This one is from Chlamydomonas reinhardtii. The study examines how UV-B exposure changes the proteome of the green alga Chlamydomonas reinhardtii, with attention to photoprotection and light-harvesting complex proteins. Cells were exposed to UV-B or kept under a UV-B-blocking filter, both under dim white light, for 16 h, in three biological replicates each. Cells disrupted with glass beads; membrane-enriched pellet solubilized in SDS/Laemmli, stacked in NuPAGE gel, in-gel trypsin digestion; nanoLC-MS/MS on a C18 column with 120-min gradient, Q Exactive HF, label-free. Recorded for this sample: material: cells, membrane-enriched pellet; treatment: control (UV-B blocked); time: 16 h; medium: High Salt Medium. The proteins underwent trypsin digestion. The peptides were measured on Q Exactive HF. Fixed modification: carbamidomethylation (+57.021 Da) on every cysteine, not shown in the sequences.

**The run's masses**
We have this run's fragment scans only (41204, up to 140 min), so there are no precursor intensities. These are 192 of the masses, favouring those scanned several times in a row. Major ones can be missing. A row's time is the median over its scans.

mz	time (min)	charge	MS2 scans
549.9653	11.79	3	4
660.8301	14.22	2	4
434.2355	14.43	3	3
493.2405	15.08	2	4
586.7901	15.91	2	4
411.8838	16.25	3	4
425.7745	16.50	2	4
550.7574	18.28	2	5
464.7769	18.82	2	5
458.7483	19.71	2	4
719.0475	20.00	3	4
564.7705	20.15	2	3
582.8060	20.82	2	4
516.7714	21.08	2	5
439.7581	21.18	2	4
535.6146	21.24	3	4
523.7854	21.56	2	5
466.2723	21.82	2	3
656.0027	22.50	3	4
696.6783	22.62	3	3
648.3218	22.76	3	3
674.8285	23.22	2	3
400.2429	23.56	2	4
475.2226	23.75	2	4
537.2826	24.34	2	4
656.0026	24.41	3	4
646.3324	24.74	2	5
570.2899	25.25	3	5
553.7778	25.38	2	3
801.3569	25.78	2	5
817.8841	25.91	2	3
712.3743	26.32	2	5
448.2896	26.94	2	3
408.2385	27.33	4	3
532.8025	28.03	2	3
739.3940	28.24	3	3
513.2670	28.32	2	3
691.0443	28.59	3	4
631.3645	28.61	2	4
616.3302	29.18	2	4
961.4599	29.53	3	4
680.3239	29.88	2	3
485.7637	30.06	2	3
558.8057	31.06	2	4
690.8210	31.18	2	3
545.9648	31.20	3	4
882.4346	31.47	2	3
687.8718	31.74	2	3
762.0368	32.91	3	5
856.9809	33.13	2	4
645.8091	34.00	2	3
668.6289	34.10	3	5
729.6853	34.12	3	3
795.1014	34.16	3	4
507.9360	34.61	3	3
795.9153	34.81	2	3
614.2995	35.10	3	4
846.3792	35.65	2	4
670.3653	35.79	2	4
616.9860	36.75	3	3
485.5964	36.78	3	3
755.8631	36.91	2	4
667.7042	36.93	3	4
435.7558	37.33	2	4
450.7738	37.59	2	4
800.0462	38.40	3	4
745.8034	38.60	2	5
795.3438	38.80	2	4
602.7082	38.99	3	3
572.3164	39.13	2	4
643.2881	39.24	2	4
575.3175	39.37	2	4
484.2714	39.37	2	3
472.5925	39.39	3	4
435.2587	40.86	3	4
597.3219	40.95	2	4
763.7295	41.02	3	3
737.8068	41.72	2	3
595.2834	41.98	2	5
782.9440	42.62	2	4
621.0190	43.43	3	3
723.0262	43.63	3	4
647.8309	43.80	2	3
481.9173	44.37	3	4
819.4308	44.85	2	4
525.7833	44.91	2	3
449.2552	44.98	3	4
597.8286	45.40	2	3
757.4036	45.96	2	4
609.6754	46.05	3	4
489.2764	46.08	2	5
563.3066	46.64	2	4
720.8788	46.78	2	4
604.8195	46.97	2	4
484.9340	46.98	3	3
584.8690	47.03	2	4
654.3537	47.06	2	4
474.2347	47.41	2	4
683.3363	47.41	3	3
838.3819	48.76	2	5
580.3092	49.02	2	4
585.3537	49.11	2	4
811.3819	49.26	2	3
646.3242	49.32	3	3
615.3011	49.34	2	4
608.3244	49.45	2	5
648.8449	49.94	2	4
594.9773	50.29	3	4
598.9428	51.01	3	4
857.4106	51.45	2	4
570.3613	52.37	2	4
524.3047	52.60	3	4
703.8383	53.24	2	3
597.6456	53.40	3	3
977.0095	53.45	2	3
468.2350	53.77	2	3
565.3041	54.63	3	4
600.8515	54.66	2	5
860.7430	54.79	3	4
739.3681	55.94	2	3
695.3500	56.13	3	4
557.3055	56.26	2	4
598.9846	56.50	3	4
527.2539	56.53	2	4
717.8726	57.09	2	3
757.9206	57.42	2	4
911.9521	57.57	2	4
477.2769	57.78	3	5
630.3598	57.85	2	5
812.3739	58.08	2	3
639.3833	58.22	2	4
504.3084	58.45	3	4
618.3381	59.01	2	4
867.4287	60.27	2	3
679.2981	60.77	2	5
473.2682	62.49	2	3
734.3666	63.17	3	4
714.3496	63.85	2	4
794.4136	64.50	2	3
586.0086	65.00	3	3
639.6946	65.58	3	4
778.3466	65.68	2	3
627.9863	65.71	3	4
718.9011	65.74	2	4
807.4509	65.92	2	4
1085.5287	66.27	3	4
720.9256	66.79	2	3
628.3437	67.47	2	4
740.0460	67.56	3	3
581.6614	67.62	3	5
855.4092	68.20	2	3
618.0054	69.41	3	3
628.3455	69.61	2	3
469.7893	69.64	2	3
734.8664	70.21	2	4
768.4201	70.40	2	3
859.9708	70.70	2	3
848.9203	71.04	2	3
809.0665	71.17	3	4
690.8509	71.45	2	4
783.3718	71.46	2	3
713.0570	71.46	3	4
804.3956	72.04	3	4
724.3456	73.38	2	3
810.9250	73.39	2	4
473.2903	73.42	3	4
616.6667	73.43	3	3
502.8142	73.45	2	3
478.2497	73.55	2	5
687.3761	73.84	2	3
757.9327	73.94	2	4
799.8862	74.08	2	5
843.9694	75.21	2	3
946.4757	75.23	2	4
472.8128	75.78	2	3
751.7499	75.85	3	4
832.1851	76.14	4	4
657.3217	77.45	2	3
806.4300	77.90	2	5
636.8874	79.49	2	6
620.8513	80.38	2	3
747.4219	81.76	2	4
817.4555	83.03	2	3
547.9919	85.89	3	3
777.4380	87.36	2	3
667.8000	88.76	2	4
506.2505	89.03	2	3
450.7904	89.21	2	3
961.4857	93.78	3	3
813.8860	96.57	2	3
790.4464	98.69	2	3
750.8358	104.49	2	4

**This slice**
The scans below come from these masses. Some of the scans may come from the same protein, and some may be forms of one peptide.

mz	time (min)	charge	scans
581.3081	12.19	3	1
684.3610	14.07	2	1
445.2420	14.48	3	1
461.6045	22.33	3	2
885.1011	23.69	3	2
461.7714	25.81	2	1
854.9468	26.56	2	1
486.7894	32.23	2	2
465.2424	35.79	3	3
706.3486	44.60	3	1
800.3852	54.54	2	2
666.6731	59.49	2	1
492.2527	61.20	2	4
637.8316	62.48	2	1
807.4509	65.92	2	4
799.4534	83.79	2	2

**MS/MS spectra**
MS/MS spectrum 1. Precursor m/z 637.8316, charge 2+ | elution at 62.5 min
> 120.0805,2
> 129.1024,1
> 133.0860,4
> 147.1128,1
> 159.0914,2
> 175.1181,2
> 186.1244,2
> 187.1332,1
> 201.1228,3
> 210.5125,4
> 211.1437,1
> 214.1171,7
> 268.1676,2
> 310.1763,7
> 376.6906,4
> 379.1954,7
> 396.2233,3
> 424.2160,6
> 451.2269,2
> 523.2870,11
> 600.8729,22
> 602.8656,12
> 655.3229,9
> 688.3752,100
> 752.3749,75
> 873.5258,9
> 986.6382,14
Peptide: [Gln->pyro-Glu]-QVVNVPSFM[Oxidation]VR
Match confidence: 0.99
Close rivals: none close
Explained peaks: 175.1181 y_1 +R; 655.3229 y_5; 752.3749 y_6 +P; 376.6906 y_6++; 310.1763 b_3 +[Gln->pyro-Glu]-QVV; 424.2160 b_4 +N; 523.2870 b_5 +V; 688.3752 y_6-CH4SO; 396.2233 a_4; 120.0805 Imm-F

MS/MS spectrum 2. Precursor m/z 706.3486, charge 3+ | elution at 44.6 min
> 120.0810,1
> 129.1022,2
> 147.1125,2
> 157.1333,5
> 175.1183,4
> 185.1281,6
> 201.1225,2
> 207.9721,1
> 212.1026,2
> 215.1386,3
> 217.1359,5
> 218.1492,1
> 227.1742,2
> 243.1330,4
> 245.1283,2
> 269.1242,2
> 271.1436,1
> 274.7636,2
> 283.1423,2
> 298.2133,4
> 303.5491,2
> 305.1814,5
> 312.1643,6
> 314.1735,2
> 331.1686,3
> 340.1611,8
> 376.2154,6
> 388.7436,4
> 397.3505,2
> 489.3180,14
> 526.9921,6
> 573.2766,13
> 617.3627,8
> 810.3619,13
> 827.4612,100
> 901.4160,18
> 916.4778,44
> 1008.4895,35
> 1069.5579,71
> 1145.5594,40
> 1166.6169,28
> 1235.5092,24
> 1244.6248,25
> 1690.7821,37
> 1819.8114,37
Peptide: ALIEAGASCVHFEDQLASAK
Match confidence: 0.99
Close rivals: none close
Explained peaks: 147.1125 y_1 +K; 218.1492 y_2 +A; 305.1814 y_3 +S; 376.2154 y_4 +A; 617.3627 y_6 +QL; 1008.4895 y_9 +FED; 1145.5594 y_10 +H; 573.2766 y_10++; 1244.6248 y_11 +V; 810.3619 y_15++; 1690.7821 y_16 +A; 1819.8114 y_17 +E; 185.1281 b_2 +AL; 298.2133 b_3 +I; 129.1022 y_1-H2O; 201.1225 y_2-NH3; 901.4160 y_17-H2O++; 157.1333 a_2; 215.1386 internal IE-CO; 227.1742 internal LI; 243.1330 internal IE; 120.0810 Imm-F

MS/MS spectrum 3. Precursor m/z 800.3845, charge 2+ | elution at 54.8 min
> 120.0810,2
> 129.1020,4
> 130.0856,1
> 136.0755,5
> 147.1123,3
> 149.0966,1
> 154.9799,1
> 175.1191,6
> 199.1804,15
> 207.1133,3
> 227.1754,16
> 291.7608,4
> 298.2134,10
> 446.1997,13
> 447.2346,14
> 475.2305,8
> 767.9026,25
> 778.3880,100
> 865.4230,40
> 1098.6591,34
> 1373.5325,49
Peptide: LLAYNCSPSFNWK
Match confidence: 0.99
Close rivals: none close
Explained peaks: 147.1123 y_1 +K; 447.2346 y_3 +NW; 778.3880 y_6 +PSF; 865.4230 y_7 +S; 227.1754 b_2 +LL; 298.2134 b_3 +A; 129.1020 y_1-H2O; 130.0856 y_1-NH3; 199.1804 a_2; 446.1997 internal PSFN; 120.0810 Imm-F; 136.0755 Imm-Y

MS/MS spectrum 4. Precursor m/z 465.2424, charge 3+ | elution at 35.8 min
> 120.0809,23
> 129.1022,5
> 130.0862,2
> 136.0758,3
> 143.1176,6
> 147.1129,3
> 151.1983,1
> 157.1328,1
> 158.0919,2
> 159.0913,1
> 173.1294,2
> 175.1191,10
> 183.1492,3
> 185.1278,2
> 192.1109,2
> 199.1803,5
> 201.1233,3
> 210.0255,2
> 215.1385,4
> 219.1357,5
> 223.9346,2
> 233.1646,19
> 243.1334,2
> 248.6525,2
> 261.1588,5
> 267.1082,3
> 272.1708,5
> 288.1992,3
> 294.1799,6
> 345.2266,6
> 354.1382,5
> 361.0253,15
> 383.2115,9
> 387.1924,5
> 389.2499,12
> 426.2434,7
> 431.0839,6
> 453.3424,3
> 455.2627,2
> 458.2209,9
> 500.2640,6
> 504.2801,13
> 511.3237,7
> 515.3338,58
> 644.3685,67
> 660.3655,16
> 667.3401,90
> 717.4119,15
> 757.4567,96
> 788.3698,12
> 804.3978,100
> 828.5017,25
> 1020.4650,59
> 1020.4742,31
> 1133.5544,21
Peptide: FLLSEHYDTLR
Match confidence: 0.99
Close rivals: none close
Explained peaks: 175.1191 y_1 +R; 288.1992 y_2 +L; 389.2499 y_3 +T; 504.2801 y_4 +D; 667.3401 y_5 +Y; 804.3978 y_6 +H; 1020.4742 y_8 +SE; 1133.5544 y_9 +L; 261.1588 b_2 +FL; 158.0919 y_1-NH3; 458.2209 y_7-H2O++; 233.1646 a_2; 173.1294 internal LS-CO; 201.1233 internal LS; 215.1385 internal TL; 267.1082 internal EH; 354.1382 internal SEH; 120.0809 Imm-F; 136.0758 Imm-Y

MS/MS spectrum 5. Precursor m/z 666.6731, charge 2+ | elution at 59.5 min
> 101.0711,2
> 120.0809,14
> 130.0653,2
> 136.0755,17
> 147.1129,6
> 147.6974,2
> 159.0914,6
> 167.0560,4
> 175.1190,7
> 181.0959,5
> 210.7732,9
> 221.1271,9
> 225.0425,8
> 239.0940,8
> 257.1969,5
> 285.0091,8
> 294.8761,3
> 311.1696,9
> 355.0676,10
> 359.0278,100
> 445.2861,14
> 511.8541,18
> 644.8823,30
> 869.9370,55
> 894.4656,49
Peptide: unassigned

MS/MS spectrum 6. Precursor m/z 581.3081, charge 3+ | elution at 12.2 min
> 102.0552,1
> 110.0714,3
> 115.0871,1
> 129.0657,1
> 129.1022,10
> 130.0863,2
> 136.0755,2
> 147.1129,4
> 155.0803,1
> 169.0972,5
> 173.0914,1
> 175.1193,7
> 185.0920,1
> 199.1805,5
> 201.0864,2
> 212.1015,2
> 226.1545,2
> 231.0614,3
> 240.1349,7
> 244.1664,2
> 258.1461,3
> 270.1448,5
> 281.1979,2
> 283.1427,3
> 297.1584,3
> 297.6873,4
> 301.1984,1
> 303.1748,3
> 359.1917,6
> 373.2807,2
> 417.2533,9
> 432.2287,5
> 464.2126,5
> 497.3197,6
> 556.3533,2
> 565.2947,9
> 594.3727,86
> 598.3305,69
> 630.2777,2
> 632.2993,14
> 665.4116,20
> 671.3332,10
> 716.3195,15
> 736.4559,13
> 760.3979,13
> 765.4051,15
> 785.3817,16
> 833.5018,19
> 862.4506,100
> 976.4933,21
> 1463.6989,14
Peptide: KQLNNPANPSLETSTK
Match confidence: 0.90
Close rivals: none close
Explained peaks: 147.1129 y_1 +K; 283.1427 y_5++; 765.4051 y_7 +SL; 862.4506 y_8 +P; 976.4933 y_9 +N; 598.3305 b_5; 129.1022 y_1-H2O; 130.0863 y_1-NH3; 240.1349 b_2-NH3; 169.0972 internal PA; 185.0920 internal PS; 212.1015 internal NP; 102.0552 Imm-E

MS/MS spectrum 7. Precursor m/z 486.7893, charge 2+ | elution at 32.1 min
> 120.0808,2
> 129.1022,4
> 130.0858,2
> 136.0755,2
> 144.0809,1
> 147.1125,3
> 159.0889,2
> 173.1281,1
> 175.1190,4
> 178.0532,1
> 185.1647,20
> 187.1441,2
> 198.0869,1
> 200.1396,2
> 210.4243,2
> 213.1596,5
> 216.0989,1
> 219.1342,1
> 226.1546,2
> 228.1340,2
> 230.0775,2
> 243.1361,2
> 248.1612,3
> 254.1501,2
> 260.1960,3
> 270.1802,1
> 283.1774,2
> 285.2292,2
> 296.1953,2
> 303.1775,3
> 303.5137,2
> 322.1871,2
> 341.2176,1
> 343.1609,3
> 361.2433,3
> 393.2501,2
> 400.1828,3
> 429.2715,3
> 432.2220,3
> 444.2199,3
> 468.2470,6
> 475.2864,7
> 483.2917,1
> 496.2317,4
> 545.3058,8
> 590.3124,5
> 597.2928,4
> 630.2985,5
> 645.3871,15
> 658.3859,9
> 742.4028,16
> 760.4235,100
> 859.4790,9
Peptide: LVGLDNLTK
Match confidence: 0.99
Close rivals: none close
Explained peaks: 147.1125 y_1 +K; 248.1612 y_2 +T; 361.2433 y_3 +L; 475.2864 y_4 +N; 590.3124 y_5 +D; 760.4235 y_7 +GL; 859.4790 y_8 +V; 213.1596 b_2 +LV; 270.1802 b_3 +G; 129.1022 y_1-H2O; 130.0858 y_1-NH3; 742.4028 y_7-H2O; 185.1647 a_2; 200.1396 internal NL-CO; 228.1340 internal NL; 230.0775 internal DN; 343.1609 internal LDN; 400.1828 internal GLDN

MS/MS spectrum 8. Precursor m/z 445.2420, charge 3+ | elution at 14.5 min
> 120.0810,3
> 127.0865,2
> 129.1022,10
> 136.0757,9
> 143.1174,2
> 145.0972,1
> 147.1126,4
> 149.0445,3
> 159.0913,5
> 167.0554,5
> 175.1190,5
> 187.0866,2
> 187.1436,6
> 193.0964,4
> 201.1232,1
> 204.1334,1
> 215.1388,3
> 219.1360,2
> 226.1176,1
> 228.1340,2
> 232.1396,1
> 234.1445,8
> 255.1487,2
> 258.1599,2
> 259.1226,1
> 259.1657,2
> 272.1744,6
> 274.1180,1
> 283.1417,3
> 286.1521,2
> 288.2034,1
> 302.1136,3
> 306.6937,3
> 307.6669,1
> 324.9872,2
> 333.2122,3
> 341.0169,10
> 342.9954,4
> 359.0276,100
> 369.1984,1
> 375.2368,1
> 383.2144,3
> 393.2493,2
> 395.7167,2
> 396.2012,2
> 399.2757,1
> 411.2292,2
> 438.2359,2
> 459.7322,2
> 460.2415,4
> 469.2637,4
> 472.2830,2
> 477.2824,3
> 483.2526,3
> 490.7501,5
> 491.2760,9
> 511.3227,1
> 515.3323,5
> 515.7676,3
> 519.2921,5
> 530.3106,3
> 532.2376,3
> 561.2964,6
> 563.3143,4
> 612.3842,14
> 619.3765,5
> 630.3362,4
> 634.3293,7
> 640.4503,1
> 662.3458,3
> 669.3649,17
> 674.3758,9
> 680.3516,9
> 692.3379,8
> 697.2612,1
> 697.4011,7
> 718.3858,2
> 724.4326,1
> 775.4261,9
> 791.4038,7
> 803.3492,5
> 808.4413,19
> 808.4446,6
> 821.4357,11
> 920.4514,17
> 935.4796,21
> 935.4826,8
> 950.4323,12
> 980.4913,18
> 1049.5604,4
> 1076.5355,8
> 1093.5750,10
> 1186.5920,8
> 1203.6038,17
Peptide: VWLNSDKGSISK
Match confidence: 0.90
Close rivals: none close
Explained peaks: 147.1126 y_1 +K; 234.1445 y_2 +S; 619.3765 y_6; 821.4357 y_8 +SD; 935.4796 y_9 +N; 286.1521 b_2 +VW; 129.1022 y_1-H2O; 459.7322 y_9-NH3++; 258.1599 a_2; 159.0913 Imm-W

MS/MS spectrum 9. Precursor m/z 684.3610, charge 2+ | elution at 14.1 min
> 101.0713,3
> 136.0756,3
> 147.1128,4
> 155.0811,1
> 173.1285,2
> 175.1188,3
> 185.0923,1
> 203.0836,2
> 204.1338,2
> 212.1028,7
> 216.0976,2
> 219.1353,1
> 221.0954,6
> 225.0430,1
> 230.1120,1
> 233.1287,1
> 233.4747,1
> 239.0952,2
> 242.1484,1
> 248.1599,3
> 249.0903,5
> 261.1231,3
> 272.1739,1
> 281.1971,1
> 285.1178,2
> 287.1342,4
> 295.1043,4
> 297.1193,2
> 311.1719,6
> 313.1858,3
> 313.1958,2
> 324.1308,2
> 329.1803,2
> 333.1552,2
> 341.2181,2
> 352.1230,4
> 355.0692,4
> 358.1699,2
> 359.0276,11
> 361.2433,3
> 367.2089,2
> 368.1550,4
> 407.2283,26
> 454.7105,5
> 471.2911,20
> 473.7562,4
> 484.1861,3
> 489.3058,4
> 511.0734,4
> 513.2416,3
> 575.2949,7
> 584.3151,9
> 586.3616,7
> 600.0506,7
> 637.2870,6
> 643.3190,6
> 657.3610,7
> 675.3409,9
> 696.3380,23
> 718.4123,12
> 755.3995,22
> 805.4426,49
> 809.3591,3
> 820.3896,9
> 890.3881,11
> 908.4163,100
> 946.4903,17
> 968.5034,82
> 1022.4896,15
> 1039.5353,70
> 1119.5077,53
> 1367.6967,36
Peptide: LSQAYSTQQLTK
Match confidence: 0.99
Close rivals: none close
Explained peaks: 147.1128 y_1 +K; 248.1599 y_2 +T; 361.2433 y_3 +L; 489.3058 y_4 +Q; 718.4123 y_6 +TQ; 805.4426 y_7 +S; 968.5034 y_8 +Y; 1039.5353 y_9 +A; 584.3151 y_10++ +Q; 329.1803 b_3 +LSQ; 471.2911 y_4-H2O; 575.2949 y_10-H2O++; 311.1719 b_3-H2O; 173.1285 a_2; 287.1342 internal SQA; 358.1699 internal TQQ; 101.0713 Imm-Q; 136.0756 Imm-Y

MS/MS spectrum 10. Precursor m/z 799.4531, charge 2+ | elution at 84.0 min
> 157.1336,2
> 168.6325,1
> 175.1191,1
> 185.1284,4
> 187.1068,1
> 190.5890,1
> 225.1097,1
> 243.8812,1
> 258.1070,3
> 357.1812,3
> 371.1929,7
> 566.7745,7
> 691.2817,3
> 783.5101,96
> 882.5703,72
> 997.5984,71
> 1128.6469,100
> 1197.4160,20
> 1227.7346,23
Peptide: LAADVMDVPTLIIAR
Match confidence: 0.99
Close rivals: none close
Explained peaks: 175.1191 y_1 +R; 783.5101 y_7; 882.5703 y_8 +V; 997.5984 y_9 +D; 1128.6469 y_10 +M; 185.1284 b_2 +LA; 371.1929 b_4 +AD; 157.1336 a_2; 258.1070 internal AAD

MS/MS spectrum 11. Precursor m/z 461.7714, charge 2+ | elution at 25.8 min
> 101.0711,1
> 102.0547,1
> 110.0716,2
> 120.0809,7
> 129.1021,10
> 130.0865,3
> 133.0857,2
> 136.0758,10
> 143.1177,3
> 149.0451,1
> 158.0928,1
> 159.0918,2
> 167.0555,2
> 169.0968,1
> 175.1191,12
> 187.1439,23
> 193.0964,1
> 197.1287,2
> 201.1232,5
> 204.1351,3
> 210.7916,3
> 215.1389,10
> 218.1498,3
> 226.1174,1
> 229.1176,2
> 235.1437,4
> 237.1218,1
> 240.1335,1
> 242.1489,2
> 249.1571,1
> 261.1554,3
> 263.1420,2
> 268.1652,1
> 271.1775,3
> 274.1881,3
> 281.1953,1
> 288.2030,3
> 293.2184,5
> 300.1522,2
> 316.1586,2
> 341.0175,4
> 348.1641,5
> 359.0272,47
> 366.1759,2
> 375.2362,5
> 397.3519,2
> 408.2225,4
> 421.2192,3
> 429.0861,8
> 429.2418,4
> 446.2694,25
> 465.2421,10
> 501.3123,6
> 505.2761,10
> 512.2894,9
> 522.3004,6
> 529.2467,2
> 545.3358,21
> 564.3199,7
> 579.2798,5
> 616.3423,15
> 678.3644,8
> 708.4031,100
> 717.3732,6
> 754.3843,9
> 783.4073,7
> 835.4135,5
Peptide: TLYVASLR
Match confidence: 0.99
Close rivals: none close
Explained peaks: 175.1191 y_1 +R; 288.2030 y_2 +L; 375.2362 y_3 +S; 446.2694 y_4 +A; 545.3358 y_5 +V; 708.4031 y_6 +Y; 215.1389 b_2 +TL; 158.0928 y_1-NH3; 271.1775 y_2-NH3; 429.2418 y_4-NH3; 197.1287 b_2-H2O; 187.1439 a_2; 201.1232 internal SL; 136.0758 Imm-Y

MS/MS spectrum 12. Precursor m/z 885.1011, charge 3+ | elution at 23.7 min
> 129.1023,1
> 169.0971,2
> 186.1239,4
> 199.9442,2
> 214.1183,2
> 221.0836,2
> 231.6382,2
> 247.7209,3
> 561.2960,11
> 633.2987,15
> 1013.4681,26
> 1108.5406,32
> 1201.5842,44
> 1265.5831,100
Peptide: NVSFKPLSNTNSVPSTNM[Oxidation]ASPTTSR
Match confidence: 0.60
Close rivals: none close
Explained peaks: 561.2960 y_5; 1265.5831 y_12; 633.2987 y_12++; 214.1183 b_2 +NV; 1201.5842 y_12-CH4SO; 186.1239 a_2

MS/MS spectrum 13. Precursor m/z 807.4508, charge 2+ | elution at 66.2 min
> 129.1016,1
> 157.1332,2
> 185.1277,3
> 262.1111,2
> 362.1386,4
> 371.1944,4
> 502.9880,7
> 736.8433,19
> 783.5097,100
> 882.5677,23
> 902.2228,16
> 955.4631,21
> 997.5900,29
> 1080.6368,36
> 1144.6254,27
Against scan 10, the neutral mass is about 16.00 Da heavier. Recurring here: scan 10's b_2, b_4, y_7, y_8 and y_9. Moved by the same mass: scan 10's y_10 to 1144.6254.
Peptide: LAADVM[Oxidation]DVPTLIIAR
Match confidence: 0.90
Close rivals: none close
Explained peaks: 783.5097 y_7; 882.5677 y_8 +V; 997.5900 y_9 +D; 1144.6254 y_10 +M[Oxidation]; 185.1277 b_2 +LA; 371.1944 b_4 +AD; 1080.6368 y_10-CH4SO; 157.1332 a_2

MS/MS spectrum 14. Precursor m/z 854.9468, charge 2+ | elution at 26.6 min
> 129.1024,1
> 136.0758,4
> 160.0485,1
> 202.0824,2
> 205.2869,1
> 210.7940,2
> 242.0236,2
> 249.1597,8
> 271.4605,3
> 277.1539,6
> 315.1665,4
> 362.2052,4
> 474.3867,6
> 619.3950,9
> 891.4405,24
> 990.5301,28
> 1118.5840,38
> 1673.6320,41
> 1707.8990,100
Peptide: YLSNLQVNNSTLTNK
Match confidence: 0.90
Close rivals: none close
Explained peaks: 362.2052 y_3 +TNK; 891.4405 y_8; 990.5301 y_9 +V; 1118.5840 y_10 +Q; 277.1539 b_2 +YL; 129.1024 y_1-H2O; 249.1597 a_2; 315.1665 internal LSN; 136.0758 Imm-Y

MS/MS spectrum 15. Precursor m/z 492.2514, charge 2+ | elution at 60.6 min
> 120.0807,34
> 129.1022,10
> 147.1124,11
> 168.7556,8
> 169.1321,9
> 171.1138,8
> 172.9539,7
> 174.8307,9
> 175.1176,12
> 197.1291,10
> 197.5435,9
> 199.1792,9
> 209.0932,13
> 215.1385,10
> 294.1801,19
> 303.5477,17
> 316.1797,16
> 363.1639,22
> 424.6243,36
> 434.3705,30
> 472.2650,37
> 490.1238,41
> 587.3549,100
Peptide: unknown

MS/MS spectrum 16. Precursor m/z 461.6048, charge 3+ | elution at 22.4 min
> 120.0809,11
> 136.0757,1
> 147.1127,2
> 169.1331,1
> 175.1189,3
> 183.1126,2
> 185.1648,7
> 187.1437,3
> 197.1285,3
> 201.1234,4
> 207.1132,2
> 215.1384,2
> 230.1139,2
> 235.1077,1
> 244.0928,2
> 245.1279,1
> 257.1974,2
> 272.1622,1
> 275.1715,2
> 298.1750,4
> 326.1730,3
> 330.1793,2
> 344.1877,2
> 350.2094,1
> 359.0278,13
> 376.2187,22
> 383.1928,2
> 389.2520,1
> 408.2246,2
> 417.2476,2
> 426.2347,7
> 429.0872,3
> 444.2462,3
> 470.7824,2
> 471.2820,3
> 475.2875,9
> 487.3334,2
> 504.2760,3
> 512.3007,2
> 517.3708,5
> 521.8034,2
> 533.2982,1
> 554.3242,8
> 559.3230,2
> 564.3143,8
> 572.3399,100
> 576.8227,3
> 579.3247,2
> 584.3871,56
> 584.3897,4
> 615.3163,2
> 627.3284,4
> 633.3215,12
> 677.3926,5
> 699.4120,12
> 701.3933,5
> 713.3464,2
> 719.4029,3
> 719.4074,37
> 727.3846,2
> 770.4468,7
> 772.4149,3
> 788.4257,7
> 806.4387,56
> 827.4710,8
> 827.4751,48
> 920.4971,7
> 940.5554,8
Peptide: VLETLGADPAKIR
Match confidence: 0.99
Close rivals: none close
Explained peaks: 175.1189 y_1 +R; 487.3334 y_4 +AKI; 584.3871 y_5 +P; 699.4120 y_6 +D; 350.2094 y_6++; 770.4468 y_7 +A; 827.4751 y_8 +G; 940.5554 y_9 +L; 470.7824 y_9++; 512.3007 y_10-H2O++; 576.8227 y_11-H2O++; 185.1648 a_2; 244.0928 internal GAD; 272.1622 internal TLG

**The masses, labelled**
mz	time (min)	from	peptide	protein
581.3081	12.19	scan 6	KQLNNPANPSLETSTK	ycf78
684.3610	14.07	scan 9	LSQAYSTQQLTK	ycf78
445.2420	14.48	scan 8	VWLNSDKGSISK	ycf78
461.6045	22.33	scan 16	VLETLGADPAKIR	Clp R domain-containing protein (A0A2K3CMT5)
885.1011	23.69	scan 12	NVSFKPLSNTNSVPSTNM[Oxidation]ASPTTSR (uncertain)	ycf78, if the peptide is right
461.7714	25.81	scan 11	TLYVASLR	ycf78
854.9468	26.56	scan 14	YLSNLQVNNSTLTNK	ycf78
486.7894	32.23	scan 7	LVGLDNLTK	ycf78
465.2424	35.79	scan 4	FLLSEHYDTLR	ycf78
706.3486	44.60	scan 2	ALIEAGASCVHFEDQLASAK	isocitrate lyase (A8J244)
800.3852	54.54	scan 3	LLAYNCSPSFNWK	isocitrate lyase (A8J244)
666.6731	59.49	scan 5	unknown	-
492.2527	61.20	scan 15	unknown	-
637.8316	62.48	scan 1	[Gln->pyro-Glu]-QVVNVPSFM[Oxidation]VR	Uncharacterized protein (A8JGF8)
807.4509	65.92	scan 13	LAADVM[Oxidation]DVPTLIIAR	isocitrate lyase (A8J244)
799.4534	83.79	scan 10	LAADVMDVPTLIIAR	isocitrate lyase (A8J244)

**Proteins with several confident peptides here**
- Scans 2, 3, 10 and 13: 3 peptides of isocitrate lyase (CHLRE_06g282800v5, A8J244). These scans cover residues 157-176, 201-215 and 296-308 of its 417 residues.
- Scans 4, 6, 7, 8, 9, 11 and 14: 7 peptides of Uncharacterized membrane protein ycf78 (ycf78, P36495). These scans cover residues 448-463, 737-744, 872-882, 1100-1111, 1376-1384, 1486-1500 and 1968-1979 of its 1995 residues. Scan 12 may belong here too.